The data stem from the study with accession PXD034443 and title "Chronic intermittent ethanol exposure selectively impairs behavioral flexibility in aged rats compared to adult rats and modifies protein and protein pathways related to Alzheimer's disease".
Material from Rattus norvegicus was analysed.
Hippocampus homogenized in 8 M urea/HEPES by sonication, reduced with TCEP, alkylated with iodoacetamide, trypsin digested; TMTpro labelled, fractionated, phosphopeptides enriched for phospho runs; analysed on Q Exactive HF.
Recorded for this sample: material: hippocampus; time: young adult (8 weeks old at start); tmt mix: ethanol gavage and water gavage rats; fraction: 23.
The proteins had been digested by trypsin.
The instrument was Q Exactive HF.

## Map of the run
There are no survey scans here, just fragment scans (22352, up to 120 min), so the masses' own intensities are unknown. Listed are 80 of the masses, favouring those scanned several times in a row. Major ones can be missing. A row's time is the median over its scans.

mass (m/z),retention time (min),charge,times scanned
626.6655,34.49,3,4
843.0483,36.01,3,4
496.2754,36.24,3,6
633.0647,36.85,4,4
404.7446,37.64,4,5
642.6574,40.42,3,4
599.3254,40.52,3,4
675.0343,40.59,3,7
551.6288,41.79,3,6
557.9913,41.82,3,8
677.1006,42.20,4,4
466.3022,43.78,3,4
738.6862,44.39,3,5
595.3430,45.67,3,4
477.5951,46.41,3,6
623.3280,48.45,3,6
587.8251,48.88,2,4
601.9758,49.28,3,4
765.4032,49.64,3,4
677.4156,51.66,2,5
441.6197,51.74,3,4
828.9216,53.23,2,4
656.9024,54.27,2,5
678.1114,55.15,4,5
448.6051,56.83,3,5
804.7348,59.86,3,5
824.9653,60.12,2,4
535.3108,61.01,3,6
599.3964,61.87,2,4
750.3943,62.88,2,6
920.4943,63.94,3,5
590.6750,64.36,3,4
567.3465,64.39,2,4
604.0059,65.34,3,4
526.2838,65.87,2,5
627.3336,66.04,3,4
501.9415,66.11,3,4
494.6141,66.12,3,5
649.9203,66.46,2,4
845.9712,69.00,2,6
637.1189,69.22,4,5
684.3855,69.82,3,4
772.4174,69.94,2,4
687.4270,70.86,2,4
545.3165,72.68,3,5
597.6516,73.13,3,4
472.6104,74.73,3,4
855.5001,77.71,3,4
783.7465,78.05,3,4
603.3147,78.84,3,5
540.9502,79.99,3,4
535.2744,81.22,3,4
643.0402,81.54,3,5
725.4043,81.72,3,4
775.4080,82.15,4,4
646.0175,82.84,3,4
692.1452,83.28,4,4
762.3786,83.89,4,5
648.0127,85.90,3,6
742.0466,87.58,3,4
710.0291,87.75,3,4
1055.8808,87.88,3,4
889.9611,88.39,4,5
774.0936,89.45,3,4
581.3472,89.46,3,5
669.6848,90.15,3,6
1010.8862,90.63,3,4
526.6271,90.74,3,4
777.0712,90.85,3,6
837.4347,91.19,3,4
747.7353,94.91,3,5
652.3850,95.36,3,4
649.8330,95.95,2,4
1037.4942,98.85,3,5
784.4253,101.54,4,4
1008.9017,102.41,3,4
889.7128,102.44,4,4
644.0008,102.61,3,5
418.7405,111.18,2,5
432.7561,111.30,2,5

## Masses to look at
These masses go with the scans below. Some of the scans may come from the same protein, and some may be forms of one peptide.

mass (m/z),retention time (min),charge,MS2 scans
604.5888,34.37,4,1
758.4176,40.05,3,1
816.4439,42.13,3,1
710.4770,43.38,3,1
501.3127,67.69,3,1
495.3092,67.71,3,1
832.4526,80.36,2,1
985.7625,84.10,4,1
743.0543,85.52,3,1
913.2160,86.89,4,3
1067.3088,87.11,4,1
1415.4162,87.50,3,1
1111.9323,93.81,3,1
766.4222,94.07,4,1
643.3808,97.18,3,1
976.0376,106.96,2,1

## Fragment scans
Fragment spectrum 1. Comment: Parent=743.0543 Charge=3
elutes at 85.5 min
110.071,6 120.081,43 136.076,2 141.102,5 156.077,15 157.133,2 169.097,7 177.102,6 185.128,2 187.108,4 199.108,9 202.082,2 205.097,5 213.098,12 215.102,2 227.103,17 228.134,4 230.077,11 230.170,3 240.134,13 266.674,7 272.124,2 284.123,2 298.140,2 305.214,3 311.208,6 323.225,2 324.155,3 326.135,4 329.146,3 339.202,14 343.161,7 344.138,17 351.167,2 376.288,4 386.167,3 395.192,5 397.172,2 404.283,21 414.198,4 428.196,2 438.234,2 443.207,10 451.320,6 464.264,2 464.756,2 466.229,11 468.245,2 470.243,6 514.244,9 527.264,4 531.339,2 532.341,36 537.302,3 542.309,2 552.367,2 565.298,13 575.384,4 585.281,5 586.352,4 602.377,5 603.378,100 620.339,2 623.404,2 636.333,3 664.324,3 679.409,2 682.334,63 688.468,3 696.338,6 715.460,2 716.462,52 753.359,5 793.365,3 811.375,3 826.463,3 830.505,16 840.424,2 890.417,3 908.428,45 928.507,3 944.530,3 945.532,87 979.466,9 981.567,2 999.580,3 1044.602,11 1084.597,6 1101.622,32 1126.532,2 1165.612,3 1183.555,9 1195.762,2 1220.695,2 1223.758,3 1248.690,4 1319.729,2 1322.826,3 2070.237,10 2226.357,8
Top candidate: [TMTpro]-VQALNDVGFAPEPAAVMGH
Estimated confidence: 99%
Fragment assignments: 110.071 (imm(H)), 120.081 (imm(F)), 141.102 (int. AP-CO), 156.077 (y1), 157.133 (int. AL-CO), 169.097 (int. AP), 177.102 (int. GF-CO), 185.128 (int. AL), 187.108 (int. DV-CO), 199.108 (int. PE-CO), 202.082 (int. ND-CO), 205.097 (int. GF), 213.098 (y2), 215.102 (int. DV), 227.103 (int. PE), 228.134 (int. LN), 230.077 (int. ND), 240.134 (int. PAA), 272.124 (int. DVG), 298.140 (int. APE), 305.214 (intact tag), 324.155 (int. PEP), 329.146 (int. NDV), 339.202 (int. PAAV), 343.161 (int. LND), 344.138 (y3), 376.288 (a1), 386.167 (int. NDVG), 395.192 (int. APEP), 404.283 (b1), 414.198 (int. ALND), 443.207 (y4), 466.229 (int. PEPAA), 470.243 (int. PAAVM), 514.244 (y5), 527.264 (int. PAAVMG), 532.341 (b2), 565.298 (int. PEPAAV), 575.384 (a3), 585.281 (y6), 586.352 (b3-NH3), 603.378 (b3), 682.334 (y7), 688.468 (a4), 716.462 (b4), 793.365 (y8-H2O), 811.375 (y8), 830.505 (b5), 890.417 (y9-H2O), 908.428 (y9), 928.507 (b6-NH3), 945.532 (b6), 979.466 (y10), 1044.602 (b7), 1084.597 (b8-NH3), 1101.622 (b8), 1126.532 (y11), 1183.555 (y12), 1220.695 (a9), 1248.690 (b9), 1319.729 (b10)

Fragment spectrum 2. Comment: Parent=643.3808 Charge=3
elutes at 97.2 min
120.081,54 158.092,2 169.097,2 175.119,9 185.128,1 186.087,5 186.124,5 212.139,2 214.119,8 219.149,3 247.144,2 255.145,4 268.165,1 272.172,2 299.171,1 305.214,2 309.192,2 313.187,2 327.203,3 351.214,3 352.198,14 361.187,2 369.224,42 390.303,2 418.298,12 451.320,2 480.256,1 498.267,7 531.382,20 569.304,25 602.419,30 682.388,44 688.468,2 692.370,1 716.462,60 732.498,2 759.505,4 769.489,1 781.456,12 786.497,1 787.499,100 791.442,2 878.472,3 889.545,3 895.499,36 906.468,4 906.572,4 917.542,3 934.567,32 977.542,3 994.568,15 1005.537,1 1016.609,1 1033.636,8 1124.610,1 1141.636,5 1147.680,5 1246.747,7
Top candidate: [TMTpro]-LLANAFVNVLAEPPR
Estimated confidence: 99%
Fragment assignments: 120.081 (imm(F)), 158.092 (y1-NH3), 175.119 (y1), 185.128 (int. LA), 186.087 (int. AN), 186.124 (int. VN-CO), 214.119 (int. VN), 219.149 (int. FV-CO), 247.144 (int. FV), 255.145 (y2-NH3), 272.172 (y2), 299.171 (int. LAN), 305.214 (intact tag), 313.187 (int. VNV), 327.203 (int. NVL), 351.214 (y3-H2O), 352.198 (y3-NH3), 361.187 (int. FVN), 369.224 (y3), 390.303 (a1), 418.298 (b1), 480.256 (y4-H2O), 498.267 (y4), 531.382 (b2), 569.304 (y5), 602.419 (b3), 682.388 (y6), 688.468 (a4), 716.462 (b4), 759.505 (a5), 769.489 (b5-H2O), 781.456 (y7), 787.499 (b5), 878.472 (y8-NH3), 895.499 (y8), 906.572 (a6), 917.542 (b6-NH3), 934.567 (b6), 977.542 (y9-NH3), 994.568 (y9), 1016.609 (b7-NH3), 1033.636 (b7), 1124.610 (y10-NH3), 1141.636 (y10), 1147.680 (b8), 1246.747 (b9)

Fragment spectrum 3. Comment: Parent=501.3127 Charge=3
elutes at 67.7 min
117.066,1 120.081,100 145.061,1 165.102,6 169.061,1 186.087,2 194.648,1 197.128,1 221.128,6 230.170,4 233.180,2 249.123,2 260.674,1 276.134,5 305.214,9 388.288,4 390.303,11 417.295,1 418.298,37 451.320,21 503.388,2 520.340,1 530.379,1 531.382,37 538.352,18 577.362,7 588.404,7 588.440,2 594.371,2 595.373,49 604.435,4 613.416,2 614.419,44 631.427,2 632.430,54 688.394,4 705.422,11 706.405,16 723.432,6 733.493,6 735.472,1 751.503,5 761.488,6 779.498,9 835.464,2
Top candidate: [TMTpro]-ILTFQGSK[TMTpro]
Estimated confidence: 99%
Fragment assignments: 117.066 (int. GS-CO), 120.081 (imm(F)), 145.061 (int. GS), 186.087 (int. QG), 221.128 (int. TF-CO), 249.123 (int. TF), 260.674 (y2-H2O++), 276.134 (int. FQ), 305.214 (intact tag), 390.303 (a1), 418.298 (b1), 451.320 (y1), 503.388 (a2), 520.340 (y2-H2O), 531.382 (b2), 538.352 (y2), 577.362 (y3-H2O), 595.373 (y3), 604.435 (a3), 614.419 (b3-H2O), 632.430 (b3), 705.422 (y4-H2O), 706.405 (y4-NH3), 723.432 (y4), 751.503 (a4), 761.488 (b4-H2O), 779.498 (b4)

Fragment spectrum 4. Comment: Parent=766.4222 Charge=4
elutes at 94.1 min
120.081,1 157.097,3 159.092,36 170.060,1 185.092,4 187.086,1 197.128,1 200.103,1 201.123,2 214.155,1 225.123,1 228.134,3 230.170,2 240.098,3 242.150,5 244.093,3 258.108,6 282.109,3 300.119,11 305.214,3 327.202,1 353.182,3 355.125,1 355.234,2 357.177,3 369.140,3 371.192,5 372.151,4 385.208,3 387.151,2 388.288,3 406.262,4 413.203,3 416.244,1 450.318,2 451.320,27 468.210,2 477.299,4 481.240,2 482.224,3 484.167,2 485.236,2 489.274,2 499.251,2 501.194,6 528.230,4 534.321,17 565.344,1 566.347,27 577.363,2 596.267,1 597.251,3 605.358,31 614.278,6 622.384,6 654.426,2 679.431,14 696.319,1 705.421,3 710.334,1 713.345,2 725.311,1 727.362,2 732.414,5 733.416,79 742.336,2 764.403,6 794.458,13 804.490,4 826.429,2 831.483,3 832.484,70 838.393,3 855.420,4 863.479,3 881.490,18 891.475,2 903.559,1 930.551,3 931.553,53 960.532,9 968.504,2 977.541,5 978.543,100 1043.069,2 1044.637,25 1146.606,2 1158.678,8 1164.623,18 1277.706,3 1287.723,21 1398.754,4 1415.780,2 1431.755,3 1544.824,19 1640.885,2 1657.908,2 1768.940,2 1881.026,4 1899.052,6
Top candidate: [TMTpro]-TAGAQVVLNEQELQLWPSDLDK[TMTpro]
Estimated confidence: 99%
Fragment assignments: 157.097 (int. PS-CO), 159.092 (imm(W)), 185.092 (int. PS), 200.103 (int. AQ), 214.155 (int. LQ-CO), 228.134 (int. QV), 240.098 (int. EQ-H2O), 242.150 (int. LQ), 244.093 (int. NE), 258.108 (int. EQ), 282.109 (int. PSD-H2O), 300.119 (int. PSD), 305.214 (intact tag), 327.202 (int. QVV), 353.182 (int. QEL-H2O), 355.234 (int. LQL), 357.177 (int. LNE), 369.140 (int. EQE-H2O), 371.192 (int. QEL), 372.151 (int. NEQ), 387.151 (int. EQE), 406.262 (b1), 413.203 (int. PSDL), 451.320 (y1), 477.299 (b2), 485.236 (int. LNEQ), 499.251 (int. QELQ), 501.194 (int. NEQE), 528.230 (int. PSDLD), 534.321 (b3), 566.347 (y2), 577.363 (a4), 605.358 (b4), 679.431 (y3), 705.421 (a5), 733.416 (b5), 794.458 (y4), 804.490 (a6), 832.484 (b6), 863.479 (y5-H2O), 881.490 (y5), 903.559 (a7), 931.553 (b7), 960.532 (y6-H2O), 978.543 (y6), 1044.637 (b8), 1146.606 (y7-H2O), 1158.678 (b9), 1164.623 (y7), 1277.706 (y8), 1287.723 (b10), 1398.754 (b11-NH3), 1415.780 (b11), 1544.824 (b12), 1640.885 (b13-NH3), 1657.908 (b13), 1768.940 (b14-NH3), 1881.026 (b15-H2O), 1899.052 (b15)

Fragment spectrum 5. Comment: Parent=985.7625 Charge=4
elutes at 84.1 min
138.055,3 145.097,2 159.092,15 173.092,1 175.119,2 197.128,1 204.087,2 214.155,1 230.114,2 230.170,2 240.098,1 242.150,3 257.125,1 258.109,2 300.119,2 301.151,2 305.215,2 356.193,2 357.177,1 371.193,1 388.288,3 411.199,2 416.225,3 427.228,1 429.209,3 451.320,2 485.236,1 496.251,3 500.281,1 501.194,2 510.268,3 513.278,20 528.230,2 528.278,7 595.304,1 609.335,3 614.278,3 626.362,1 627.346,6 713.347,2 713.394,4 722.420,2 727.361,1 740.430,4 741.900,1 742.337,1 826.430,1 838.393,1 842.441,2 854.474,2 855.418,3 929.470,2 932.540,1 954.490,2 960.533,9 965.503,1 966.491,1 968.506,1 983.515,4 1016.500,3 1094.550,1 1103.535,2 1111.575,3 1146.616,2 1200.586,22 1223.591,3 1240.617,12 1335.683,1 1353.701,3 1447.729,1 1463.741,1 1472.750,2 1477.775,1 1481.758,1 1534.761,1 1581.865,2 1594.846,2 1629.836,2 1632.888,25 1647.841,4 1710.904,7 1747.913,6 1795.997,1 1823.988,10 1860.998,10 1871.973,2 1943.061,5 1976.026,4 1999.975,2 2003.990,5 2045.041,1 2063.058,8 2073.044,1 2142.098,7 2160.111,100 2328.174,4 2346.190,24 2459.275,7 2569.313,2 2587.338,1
Top candidate: TAGAQVVLNEQELQLWPSDLDK[TMTpro]PSSSESLPPGSR
Estimated confidence: 99%
Fragment assignments: 145.097 (a2), 159.092 (imm(W)), 173.092 (b2), 175.119 (y1), 214.155 (int. LQ-CO), 230.114 (b3), 240.098 (int. EQ-H2O), 242.150 (int. LQ), 257.125 (int. GAQ), 258.109 (int. EQ), 300.119 (int. PSD), 301.151 (b4), 305.215 (intact tag), 356.193 (int. GAQV), 357.177 (int. LNE), 371.193 (int. QEL), 411.199 (b5-H2O), 416.225 (y4), 429.209 (b5), 485.236 (int. LNEQ), 496.251 (y5-NH3), 500.281 (a6), 501.194 (int. NEQE), 510.268 (b6-H2O), 513.278 (y5), 528.230 (int. PSDLD), 528.278 (b6), 609.335 (b7-H2O), 626.362 (y6), 627.346 (b7), 713.394 (y7), 722.420 (b8-H2O), 740.430 (b8), 842.441 (y8), 854.474 (b9), 929.470 (y9), 960.533 (int. PSDLDK[TMTpro]), 965.503 (b10-H2O), 966.491 (b10-NH3), 983.515 (b10), 1016.500 (y10), 1094.550 (b11-NH3), 1103.535 (y11), 1111.575 (b11), 1200.586 (y12), 1223.591 (b12-NH3), 1240.617 (b12), 1335.683 (b13-H2O), 1353.701 (b13), 1463.741 (b14-H2O), 1481.758 (b14), 1594.846 (b15), 1632.888 (y13), 1747.913 (y14), 1860.998 (y15), 1976.026 (y16), 2045.041 (y17-H2O), 2063.058 (y17), 2142.098 (y18-H2O), 2160.111 (y18), 2328.174 (y19-H2O), 2346.190 (y19), 2459.275 (y20), 2569.313 (y21-H2O), 2587.338 (y21)

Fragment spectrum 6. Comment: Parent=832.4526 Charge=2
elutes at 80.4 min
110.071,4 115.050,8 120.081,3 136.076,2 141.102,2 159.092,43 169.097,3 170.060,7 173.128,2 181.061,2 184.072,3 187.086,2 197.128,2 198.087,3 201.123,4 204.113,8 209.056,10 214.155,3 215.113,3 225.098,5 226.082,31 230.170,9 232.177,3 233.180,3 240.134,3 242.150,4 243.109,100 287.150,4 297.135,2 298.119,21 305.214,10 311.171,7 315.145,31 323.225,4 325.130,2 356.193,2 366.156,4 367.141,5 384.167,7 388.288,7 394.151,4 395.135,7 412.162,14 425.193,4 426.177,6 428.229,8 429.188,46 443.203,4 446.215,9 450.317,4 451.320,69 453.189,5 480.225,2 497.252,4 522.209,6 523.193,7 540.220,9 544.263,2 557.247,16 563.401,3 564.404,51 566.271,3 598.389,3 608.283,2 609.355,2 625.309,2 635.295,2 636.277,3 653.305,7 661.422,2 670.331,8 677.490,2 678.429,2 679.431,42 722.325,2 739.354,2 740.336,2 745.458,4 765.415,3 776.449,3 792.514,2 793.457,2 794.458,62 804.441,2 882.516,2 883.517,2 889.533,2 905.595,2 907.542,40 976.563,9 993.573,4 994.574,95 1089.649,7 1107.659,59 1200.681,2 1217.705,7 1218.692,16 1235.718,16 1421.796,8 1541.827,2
Top candidate: NQWQLSLDDLK[TMTpro]
Estimated confidence: 99%
Fragment assignments: 159.092 (imm(W)), 173.128 (int. LS-CO), 201.123 (int. LS), 214.155 (int. QL-CO), 215.113 (a2), 225.098 (b2-H2O), 226.082 (b2-NH3), 242.150 (int. QL), 243.109 (b2), 287.150 (int. QW-CO), 305.214 (intact tag), 315.145 (int. QW), 412.162 (b3-NH3), 428.229 (int. WQL), 429.188 (b3), 443.203 (int. QWQ), 451.320 (y1), 540.220 (b4-NH3), 557.247 (b4), 564.404 (y2), 609.355 (y8-H2O++), 653.305 (b5-NH3), 661.422 (y3-H2O), 670.331 (b5), 679.431 (y3), 739.354 (b6-H2O), 740.336 (b6-NH3), 776.449 (y4-H2O), 794.458 (y4), 889.533 (y5-H2O), 907.542 (y5), 976.563 (y6-H2O), 994.574 (y6), 1089.649 (y7-H2O), 1107.659 (y7), 1217.705 (y8-H2O), 1218.692 (y8-NH3), 1235.718 (y8), 1421.796 (y9)

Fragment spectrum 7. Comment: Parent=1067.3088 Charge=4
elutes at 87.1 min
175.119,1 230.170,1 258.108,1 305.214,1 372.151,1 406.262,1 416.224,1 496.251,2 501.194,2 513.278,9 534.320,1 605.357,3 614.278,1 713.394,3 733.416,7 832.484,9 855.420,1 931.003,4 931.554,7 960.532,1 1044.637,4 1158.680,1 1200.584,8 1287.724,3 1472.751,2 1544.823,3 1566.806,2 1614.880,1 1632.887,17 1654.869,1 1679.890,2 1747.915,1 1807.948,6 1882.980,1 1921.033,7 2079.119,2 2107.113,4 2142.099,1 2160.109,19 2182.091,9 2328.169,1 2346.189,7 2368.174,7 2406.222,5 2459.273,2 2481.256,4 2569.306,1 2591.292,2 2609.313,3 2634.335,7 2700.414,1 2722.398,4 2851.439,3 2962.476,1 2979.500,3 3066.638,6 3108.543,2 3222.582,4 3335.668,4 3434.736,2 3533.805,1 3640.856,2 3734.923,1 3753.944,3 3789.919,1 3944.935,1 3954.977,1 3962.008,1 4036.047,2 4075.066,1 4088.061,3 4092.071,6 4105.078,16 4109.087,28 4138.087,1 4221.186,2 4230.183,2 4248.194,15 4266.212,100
Relative to scan 5, this peptide measures about 326.19 Da heavier. The peaks in common include scan 5's y5, y7, y12, y13, y14, y18, y19 and y20. Moved by the same mass: scan 5's b12 to 1566.806, b13 to 1679.890, b14 to 1807.948, b15 to 1921.033.
Top candidate: [TMTpro]-TAGAQVVLNEQELQLWPSDLDK[TMTpro]PSSSESLPPGSR and a sodium ion in place of a proton (+21.982 Da), position not fixed by the fragments
Estimated confidence: 90%
Fragment assignments: 175.119 (y1), 258.108 (int. EQ), 305.214 (intact tag), 372.151 (int. NEQ), 406.262 (b1), 416.224 (y4), 496.251 (y5-NH3), 513.278 (y5), 534.320 (b3), 605.357 (b4), 713.394 (y7), 733.416 (b5), 832.484 (b6), 931.003 (y15++), 931.554 (b7), 960.532 (int. PSDLDK[TMTpro]), 1044.637 (b8), 1158.680 (b9), 1200.584 (y12), 1287.724 (b10), 1566.806 (b12), 1614.880 (y13-H2O), 1632.887 (y13), 1679.890 (b13), 1747.915 (y14), 1807.948 (b14), 1921.033 (b15), 2079.119 (a16), 2107.113 (b16), 2142.099 (y18-H2O), 2160.109 (y18), 2328.169 (y19-H2O), 2346.189 (y19), 2406.222 (b19), 2459.273 (y20), 2569.306 (y21-H2O), 2634.335 (b21), 2700.414 (y22), 2851.439 (y23), 2962.476 (y24-NH3), 2979.500 (y24), 3066.638 (b22), 3108.543 (y25), 3222.582 (y26), 3335.668 (y27), 3434.736 (y28), 3533.805 (y29), 3640.856 (b28), 3753.944 (b29), 3789.919 (y32), 4075.066 (b33-NH3), 4092.071 (b33), 4266.212 (precursor)

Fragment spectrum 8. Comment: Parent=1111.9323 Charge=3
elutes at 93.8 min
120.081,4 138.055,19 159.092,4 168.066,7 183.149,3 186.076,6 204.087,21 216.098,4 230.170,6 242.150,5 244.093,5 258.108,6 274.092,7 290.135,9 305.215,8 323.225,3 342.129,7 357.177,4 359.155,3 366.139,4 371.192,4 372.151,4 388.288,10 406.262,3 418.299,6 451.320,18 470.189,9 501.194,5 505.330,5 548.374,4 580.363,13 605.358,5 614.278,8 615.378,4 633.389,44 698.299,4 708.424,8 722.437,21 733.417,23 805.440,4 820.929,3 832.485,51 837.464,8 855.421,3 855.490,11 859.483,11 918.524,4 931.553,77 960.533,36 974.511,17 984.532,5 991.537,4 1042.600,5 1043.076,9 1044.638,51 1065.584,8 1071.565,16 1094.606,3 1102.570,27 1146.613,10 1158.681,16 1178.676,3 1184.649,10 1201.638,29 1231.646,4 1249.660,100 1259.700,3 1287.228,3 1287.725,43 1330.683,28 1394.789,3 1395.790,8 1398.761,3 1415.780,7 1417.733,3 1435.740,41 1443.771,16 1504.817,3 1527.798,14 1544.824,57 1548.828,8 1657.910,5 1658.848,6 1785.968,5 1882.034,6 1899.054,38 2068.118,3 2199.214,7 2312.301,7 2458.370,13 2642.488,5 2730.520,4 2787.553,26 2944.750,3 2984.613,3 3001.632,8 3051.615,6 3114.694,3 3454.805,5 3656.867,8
Compared with scan 4, the neutral mass is about 271.12 Da heavier. Shared peaks include scan 4's b7, b8, b9, b10, b11, b12, b13 and b15. Shifted by that mass: that scan's y1 to 722.437 (y4 here), y2 to 837.464 (y5 here), y4 to 1065.584 (y7 here), y6 to 1249.660 (y9 here), y7 to 1435.740 (y10 here).
Top candidate: [TMTpro]-TAGAQVVLNEQELQLWPSDLDK[TMTpro]PSS
Estimated confidence: 99%
Fragment assignments: 159.092 (imm(W)), 216.098 (int. NE-CO), 242.150 (int. LQ), 244.093 (int. NE), 258.108 (int. EQ), 290.135 (y3), 305.215 (intact tag), 357.177 (int. LNE), 371.192 (int. QEL), 372.151 (int. NEQ), 406.262 (b1), 501.194 (int. NEQE), 605.358 (b4), 722.437 (y4), 733.417 (b5), 832.485 (b6), 837.464 (y5), 931.553 (b7), 960.533 (int. PSDLDK[TMTpro]), 1044.638 (b8), 1065.584 (y7), 1158.681 (b9), 1231.646 (y9-H2O), 1249.660 (y9), 1287.725 (b10), 1398.761 (b11-NH3), 1415.780 (b11), 1417.733 (y10-H2O), 1435.740 (y10), 1527.798 (b12-NH3), 1544.824 (b12), 1548.828 (y11), 1657.910 (b13), 1785.968 (b14), 1882.034 (b15-NH3), 1899.054 (b15), 2068.118 (b16-NH3)

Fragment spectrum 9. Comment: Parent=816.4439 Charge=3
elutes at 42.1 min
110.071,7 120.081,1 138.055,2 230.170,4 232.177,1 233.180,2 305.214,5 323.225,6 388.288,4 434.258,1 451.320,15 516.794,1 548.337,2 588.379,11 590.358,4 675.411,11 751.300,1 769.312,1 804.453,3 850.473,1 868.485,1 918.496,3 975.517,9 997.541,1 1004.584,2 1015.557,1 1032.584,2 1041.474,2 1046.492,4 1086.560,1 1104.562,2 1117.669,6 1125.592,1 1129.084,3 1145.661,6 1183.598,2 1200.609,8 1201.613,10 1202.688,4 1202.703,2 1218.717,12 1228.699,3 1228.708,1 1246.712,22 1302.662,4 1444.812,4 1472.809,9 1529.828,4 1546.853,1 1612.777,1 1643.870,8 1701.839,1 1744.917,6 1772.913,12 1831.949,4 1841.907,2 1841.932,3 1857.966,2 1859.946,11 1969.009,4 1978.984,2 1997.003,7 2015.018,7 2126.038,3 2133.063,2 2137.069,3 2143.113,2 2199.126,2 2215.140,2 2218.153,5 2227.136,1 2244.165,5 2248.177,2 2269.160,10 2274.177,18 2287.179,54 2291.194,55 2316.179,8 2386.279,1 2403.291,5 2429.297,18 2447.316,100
Top candidate: [TMTpro]-ERPPTFLTPEGNESHK[TMTpro]
Estimated confidence: 99%
Fragment assignments: 110.071 (imm(H)), 120.081 (imm(F)), 305.214 (intact tag), 434.258 (b1), 451.320 (y1), 516.794 (b6++), 588.379 (y2), 590.358 (b2), 675.411 (y3), 804.453 (y4), 868.485 (b5-NH3), 918.496 (y5), 975.517 (y6), 1004.584 (a6), 1015.557 (b6-NH3), 1032.584 (b6), 1104.562 (y7), 1117.669 (a7), 1145.661 (b7), 1183.598 (y8-H2O), 1201.613 (y8), 1218.717 (a8), 1228.699 (b8-H2O), 1246.712 (b8), 1302.662 (y9), 1444.812 (a10), 1472.809 (b10), 1529.828 (b11), 1643.870 (b12), 1744.917 (a13), 1772.913 (b13), 1831.949 (a14), 1841.932 (b14-H2O), 1857.966 (y14), 1859.946 (b14), 1969.009 (a15), 1978.984 (b15-H2O), 1997.003 (b15), 2447.316 (precursor)

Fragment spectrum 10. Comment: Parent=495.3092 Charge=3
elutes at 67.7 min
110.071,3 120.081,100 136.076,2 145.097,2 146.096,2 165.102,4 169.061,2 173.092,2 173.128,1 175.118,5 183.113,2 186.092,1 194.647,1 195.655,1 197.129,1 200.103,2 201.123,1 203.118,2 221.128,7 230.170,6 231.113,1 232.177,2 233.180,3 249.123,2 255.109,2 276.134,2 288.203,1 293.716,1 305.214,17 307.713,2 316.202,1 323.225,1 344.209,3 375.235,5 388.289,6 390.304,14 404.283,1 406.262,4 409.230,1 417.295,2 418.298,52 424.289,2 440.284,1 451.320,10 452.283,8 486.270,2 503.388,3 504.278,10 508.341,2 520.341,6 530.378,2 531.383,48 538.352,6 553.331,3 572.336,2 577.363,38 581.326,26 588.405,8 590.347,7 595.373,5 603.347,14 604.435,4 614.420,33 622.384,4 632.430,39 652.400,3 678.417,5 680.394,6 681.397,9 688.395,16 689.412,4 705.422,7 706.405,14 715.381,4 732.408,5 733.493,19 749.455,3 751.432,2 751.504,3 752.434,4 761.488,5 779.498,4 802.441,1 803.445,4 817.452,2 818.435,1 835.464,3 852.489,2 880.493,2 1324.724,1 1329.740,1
Top candidate: no reliable match

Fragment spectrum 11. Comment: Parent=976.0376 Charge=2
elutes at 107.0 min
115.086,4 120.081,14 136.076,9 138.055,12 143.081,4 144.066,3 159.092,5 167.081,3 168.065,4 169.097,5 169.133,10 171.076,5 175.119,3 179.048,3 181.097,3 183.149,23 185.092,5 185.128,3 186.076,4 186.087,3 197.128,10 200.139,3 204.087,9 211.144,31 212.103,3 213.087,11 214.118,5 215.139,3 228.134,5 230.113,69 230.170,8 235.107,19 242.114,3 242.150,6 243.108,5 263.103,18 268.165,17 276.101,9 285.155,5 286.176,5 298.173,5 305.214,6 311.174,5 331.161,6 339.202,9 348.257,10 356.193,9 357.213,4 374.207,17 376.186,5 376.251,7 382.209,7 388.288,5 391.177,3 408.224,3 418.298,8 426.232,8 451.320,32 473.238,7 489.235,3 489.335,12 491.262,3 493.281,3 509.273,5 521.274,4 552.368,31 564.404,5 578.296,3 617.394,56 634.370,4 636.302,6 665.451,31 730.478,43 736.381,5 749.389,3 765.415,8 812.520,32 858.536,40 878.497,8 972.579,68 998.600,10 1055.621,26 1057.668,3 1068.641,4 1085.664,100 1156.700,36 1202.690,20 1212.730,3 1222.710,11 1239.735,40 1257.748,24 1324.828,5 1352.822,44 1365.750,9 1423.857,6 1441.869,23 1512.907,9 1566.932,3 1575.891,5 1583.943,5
Top candidate: DFLPLYFGWFLTK[TMTpro]
Estimated confidence: 99%
Fragment assignments: 120.081 (imm(F)), 136.076 (imm(Y)), 159.092 (imm(W)), 235.107 (a2), 263.103 (b2), 305.214 (intact tag), 374.207 (int. PLY), 376.186 (b3), 391.177 (int. FGW), 451.320 (y1), 473.238 (b4), 521.274 (int. PLYF), 552.368 (y2), 578.296 (int. PLYFG), 665.451 (y3), 749.389 (b6), 812.520 (y4), 998.600 (y5), 1055.621 (y6), 1202.690 (y7), 1365.750 (y8), 1575.891 (y10)

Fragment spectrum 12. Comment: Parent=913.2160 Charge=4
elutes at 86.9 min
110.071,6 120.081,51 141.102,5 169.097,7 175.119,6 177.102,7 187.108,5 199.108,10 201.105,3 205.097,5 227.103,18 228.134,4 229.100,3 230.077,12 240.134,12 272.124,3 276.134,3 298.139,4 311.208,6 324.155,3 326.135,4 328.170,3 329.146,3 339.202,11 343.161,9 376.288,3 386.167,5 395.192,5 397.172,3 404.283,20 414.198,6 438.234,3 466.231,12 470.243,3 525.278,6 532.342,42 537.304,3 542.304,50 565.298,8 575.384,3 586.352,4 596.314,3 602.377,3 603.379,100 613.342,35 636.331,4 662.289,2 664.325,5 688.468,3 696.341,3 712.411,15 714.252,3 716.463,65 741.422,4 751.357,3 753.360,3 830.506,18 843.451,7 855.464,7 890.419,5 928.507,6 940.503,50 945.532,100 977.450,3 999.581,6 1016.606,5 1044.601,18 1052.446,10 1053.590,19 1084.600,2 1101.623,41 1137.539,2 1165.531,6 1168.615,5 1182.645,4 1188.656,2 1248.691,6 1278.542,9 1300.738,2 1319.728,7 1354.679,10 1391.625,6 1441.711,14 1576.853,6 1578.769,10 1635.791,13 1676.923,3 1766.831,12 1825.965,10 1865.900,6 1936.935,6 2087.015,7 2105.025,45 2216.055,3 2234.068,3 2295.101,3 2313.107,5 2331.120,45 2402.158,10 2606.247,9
Against scan 1, the neutral mass is about 1422.69 Da heavier. Shared peaks include that scan's b3, b4, b5, b6, b7, b8, b9 and b10. Moved by the same mass: that scan's y1 to 1578.769 (y15 here), y2 to 1635.791 (y16 here), y3 to 1766.831 (y17 here), y4 to 1865.900 (y18 here), y5 to 1936.935 (y19 here).
Top candidate: [TMTpro]-VQALNDVGFAPEPAAVMGHSGEDLPMVAPGNVR
Estimated confidence: 99%
Fragment assignments: 110.071 (imm(H)), 120.081 (imm(F)), 141.102 (int. AP-CO), 169.097 (int. AP), 175.119 (y1), 177.102 (int. GF-CO), 199.108 (int. PE-CO), 201.105 (int. PM-CO), 205.097 (int. GF), 227.103 (int. PE), 228.134 (int. LN), 229.100 (int. PM), 230.077 (int. ND), 240.134 (int. PAA), 272.124 (int. DVG), 276.134 (int. GFA), 298.139 (int. APE), 324.155 (int. PEP), 328.170 (int. PMV), 329.146 (int. NDV), 339.202 (int. PAAV), 343.161 (int. LND), 376.288 (a1), 386.167 (int. NDVG), 395.192 (int. APEP), 404.283 (b1), 414.198 (int. ALND), 466.231 (int. PEPAA), 470.243 (int. PAAVM), 525.278 (y5-NH3), 532.342 (b2), 542.304 (y5), 565.298 (int. PEPAAV), 575.384 (a3), 586.352 (b3-NH3), 596.314 (y6-NH3), 603.379 (b3), 613.342 (y6), 688.468 (a4), 712.411 (y7), 716.463 (b4), 830.506 (b5), 843.451 (y8), 928.507 (b6-NH3), 940.503 (y9), 945.532 (b6), 1016.606 (a7), 1044.601 (b7), 1053.590 (y10), 1084.600 (b8-NH3), 1101.623 (b8), 1168.615 (y11), 1248.691 (b9), 1319.728 (b10), 1354.679 (y13), 1441.711 (y14), 1578.769 (y15), 1635.791 (y16), 1766.831 (y17), 1865.900 (y18), 1936.935 (y19), 2087.015 (y21-H2O), 2105.025 (y21), 2216.055 (y22-H2O), 2234.068 (y22), 2313.107 (y23-H2O), 2331.120 (y23), 2402.158 (y24), 2606.247 (y26)

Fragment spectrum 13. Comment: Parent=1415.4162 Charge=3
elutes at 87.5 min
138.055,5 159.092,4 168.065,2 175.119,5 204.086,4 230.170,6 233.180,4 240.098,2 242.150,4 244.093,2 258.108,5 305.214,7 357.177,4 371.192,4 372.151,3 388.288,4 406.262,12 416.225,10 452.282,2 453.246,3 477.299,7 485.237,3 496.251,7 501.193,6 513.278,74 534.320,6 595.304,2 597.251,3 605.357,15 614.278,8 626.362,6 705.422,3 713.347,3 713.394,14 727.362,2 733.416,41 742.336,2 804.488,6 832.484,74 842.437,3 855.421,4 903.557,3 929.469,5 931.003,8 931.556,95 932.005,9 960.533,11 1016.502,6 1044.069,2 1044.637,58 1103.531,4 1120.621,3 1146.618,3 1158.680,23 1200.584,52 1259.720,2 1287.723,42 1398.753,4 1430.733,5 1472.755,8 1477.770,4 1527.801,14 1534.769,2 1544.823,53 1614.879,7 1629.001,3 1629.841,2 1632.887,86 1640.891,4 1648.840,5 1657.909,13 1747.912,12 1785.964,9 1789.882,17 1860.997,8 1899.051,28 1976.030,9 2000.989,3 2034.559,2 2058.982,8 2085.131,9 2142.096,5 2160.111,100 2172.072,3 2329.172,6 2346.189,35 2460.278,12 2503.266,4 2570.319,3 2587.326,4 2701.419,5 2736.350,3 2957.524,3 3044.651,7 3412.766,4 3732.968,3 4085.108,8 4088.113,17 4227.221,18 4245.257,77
Against scan 5, the neutral mass is about 304.21 Da heavier. Shared peaks include that scan's y12, y13, y14, y15, y16, y18, y19 and y21. Moved by the same mass: scan 5's b2 to 477.299, b3 to 534.320, b4 to 605.357, b5 to 733.416, b6 to 832.484.
Top candidate: [TMTpro]-TAGAQVVLNEQELQLWPSDLDK[TMTpro]PSSSESLPPGSR
Estimated confidence: 99%
Fragment assignments: 159.092 (imm(W)), 175.119 (y1), 240.098 (int. EQ-H2O), 242.150 (int. LQ), 244.093 (int. NE), 258.108 (int. EQ), 305.214 (intact tag), 357.177 (int. LNE), 371.192 (int. QEL), 372.151 (int. NEQ), 406.262 (b1), 416.225 (y4), 477.299 (b2), 485.237 (int. LNEQ), 496.251 (y5-NH3), 501.193 (int. NEQE), 513.278 (y5), 534.320 (b3), 605.357 (b4), 626.362 (y6), 705.422 (a5), 713.394 (y7), 733.416 (b5), 804.488 (a6), 832.484 (b6), 842.437 (y8), 903.557 (a7), 929.469 (y9), 931.003 (y15++), 931.556 (b7), 960.533 (int. PSDLDK[TMTpro]), 1016.502 (y10), 1044.637 (b8), 1103.531 (y11), 1158.680 (b9), 1200.584 (y12), 1259.720 (a10), 1287.723 (b10), 1398.753 (b11-NH3), 1527.801 (b12-NH3), 1534.769 (y25-H2O++), 1544.823 (b12), 1614.879 (b24++), 1632.887 (y13), 1640.891 (b13-NH3), 1648.840 (y27-NH3++), 1657.909 (b13), 1747.912 (y14), 1785.964 (b14), 1860.997 (y15), 1899.051 (b15), 1976.030 (y16), 2085.131 (b16), 2142.096 (y18-H2O), 2160.111 (y18), 2329.172 (y19-NH3), 2346.189 (y19), 2570.319 (y21-NH3), 2587.326 (y21), 2957.524 (y24), 3044.651 (b22), 3412.766 (y28)

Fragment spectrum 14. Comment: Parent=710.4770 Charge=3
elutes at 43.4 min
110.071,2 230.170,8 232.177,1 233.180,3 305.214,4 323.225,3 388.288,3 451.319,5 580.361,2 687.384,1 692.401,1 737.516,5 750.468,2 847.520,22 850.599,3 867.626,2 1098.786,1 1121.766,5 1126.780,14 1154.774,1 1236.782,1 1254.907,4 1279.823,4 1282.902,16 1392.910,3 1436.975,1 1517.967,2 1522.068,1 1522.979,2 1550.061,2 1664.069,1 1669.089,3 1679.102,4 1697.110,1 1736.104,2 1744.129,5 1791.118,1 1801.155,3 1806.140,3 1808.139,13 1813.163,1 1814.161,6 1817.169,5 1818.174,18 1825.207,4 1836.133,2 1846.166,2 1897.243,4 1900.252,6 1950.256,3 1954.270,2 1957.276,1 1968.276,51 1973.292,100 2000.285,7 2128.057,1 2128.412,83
Top candidate: [TMTpro]-K[TMTpro]LK[TMTpro]PGLEK[TMTpro]
Estimated confidence: 99%
Fragment assignments: 305.214 (intact tag), 451.319 (y1), 580.361 (y2), 737.516 (b1), 750.468 (y4), 847.520 (y5), 850.599 (b2), 1254.907 (a3), 1279.823 (y6), 1282.902 (b3), 1392.910 (y7), 1436.975 (b5), 1522.068 (a6), 1550.061 (b6), 1679.102 (b7)

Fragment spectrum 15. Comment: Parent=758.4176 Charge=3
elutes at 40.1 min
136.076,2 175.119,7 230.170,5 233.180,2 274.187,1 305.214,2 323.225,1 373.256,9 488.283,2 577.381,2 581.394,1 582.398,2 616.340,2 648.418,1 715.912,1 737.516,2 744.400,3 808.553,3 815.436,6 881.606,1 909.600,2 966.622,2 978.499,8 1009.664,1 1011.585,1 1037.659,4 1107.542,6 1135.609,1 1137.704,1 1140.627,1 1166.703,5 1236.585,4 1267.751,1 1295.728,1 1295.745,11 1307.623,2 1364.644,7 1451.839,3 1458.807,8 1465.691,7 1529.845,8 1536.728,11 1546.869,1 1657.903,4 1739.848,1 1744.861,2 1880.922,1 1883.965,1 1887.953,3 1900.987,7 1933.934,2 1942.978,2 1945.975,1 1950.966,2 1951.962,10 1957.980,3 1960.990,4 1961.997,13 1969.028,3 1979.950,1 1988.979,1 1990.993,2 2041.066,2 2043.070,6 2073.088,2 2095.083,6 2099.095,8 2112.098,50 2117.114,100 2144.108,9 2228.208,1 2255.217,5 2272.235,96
Top candidate: [TMTpro]-K[TMTpro]ATGAEEYAQQDVVR
Estimated confidence: 99%
Fragment assignments: 136.076 (imm(Y)), 175.119 (y1), 274.187 (y2), 305.214 (intact tag), 373.256 (y3), 488.283 (y4), 616.340 (y5), 737.516 (b1), 744.400 (y6), 808.553 (b2), 815.436 (y7), 881.606 (a3), 909.600 (b3), 966.622 (b4), 978.499 (y8), 1009.664 (a5), 1037.659 (b5), 1107.542 (y9), 1166.703 (b6), 1236.585 (y10), 1267.751 (a7), 1295.745 (b7), 1307.623 (y11), 1364.644 (y12), 1458.807 (b8), 1465.691 (y13), 1529.845 (b9), 1536.728 (y14), 1657.903 (b10), 1883.965 (b12-NH3), 1900.987 (b12)

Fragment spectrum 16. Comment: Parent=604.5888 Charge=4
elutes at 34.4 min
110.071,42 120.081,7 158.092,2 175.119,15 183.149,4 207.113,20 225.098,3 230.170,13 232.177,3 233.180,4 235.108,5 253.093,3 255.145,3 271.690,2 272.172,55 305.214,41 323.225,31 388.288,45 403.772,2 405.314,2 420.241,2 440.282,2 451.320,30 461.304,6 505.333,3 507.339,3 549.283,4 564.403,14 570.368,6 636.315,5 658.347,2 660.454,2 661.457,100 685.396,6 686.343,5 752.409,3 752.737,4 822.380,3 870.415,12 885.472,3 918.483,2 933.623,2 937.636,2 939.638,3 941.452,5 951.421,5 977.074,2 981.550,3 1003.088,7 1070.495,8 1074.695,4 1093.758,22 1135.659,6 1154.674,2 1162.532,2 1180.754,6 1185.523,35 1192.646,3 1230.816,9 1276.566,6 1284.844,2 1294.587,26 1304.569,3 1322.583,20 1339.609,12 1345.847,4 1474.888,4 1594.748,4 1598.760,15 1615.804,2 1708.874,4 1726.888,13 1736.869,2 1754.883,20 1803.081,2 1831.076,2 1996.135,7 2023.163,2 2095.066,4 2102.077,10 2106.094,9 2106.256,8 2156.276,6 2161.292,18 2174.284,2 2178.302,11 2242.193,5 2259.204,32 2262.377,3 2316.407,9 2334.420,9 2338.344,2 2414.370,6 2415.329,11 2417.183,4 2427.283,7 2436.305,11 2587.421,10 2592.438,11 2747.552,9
Top candidate: [TMTpro]-SFESDAEDHK[TMTpro]PLK[TMTpro]
Estimated confidence: 99%
Fragment assignments: 110.071 (imm(H)), 120.081 (imm(F)), 305.214 (intact tag), 451.320 (y1), 564.403 (y2), 661.457 (y3), 685.396 (int. DHK[TMTpro]), 870.415 (b5), 941.452 (b6), 1070.495 (b7), 1093.758 (y4), 1185.523 (b8), 1230.816 (y5), 1294.587 (a9), 1304.569 (b9-H2O), 1322.583 (b9), 1345.847 (y6), 1474.888 (y7), 1726.888 (a10), 1736.869 (b10-H2O), 1754.883 (b10), 2415.329 (precursor)

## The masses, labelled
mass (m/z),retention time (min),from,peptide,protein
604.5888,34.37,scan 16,[TMTpro]-SFESDAEDHK[TMTpro]PLK[TMTpro],a variant or close relative of Nrcam
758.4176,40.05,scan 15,[TMTpro]-K[TMTpro]ATGAEEYAQQDVVR,Cnp
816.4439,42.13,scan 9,[TMTpro]-ERPPTFLTPEGNESHK[TMTpro],Nrcam
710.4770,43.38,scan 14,[TMTpro]-K[TMTpro]LK[TMTpro]PGLEK[TMTpro],Cnp
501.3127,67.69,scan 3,[TMTpro]-ILTFQGSK[TMTpro],Nrcam
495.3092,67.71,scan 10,unknown,-
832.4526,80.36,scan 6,NQWQLSLDDLK[TMTpro],Cnp
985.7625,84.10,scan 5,TAGAQVVLNEQELQLWPSDLDK[TMTpro]PSSSESLPPGSR,Cnp
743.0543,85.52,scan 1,[TMTpro]-VQALNDVGFAPEPAAVMGH,Nrcam
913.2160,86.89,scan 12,[TMTpro]-VQALNDVGFAPEPAAVMGHSGEDLPMVAPGNVR,Nrcam
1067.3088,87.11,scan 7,[TMTpro]-TAGAQVVLNEQELQLWPSDLDK[TMTpro]PSSSESLPPGSR with a sodium ion in place of a proton (+21.982 Da); the site is not settled,Cnp
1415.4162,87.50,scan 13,[TMTpro]-TAGAQVVLNEQELQLWPSDLDK[TMTpro]PSSSESLPPGSR,Cnp
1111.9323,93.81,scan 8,[TMTpro]-TAGAQVVLNEQELQLWPSDLDK[TMTpro]PSS,Cnp
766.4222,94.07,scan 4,[TMTpro]-TAGAQVVLNEQELQLWPSDLDK[TMTpro],Cnp
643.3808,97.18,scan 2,[TMTpro]-LLANAFVNVLAEPPR,Nrcam
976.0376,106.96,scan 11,DFLPLYFGWFLTK[TMTpro],Cnp

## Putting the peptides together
- Scans 1, 2, 3, 9, 12 and 16: 6 peptides of Neuronal cell adhesion molecule (Nrcam, P97686) or of its close relatives.
- Scans 4, 5, 6, 7, 8, 11, 13, 14 and 15: 7 peptides of 2',3'-cyclic-nucleotide 3'-phosphodiesterase (Cnp, P13233). These scans cover residues 164-195, 260-274 and 294-327 of its 420 residues.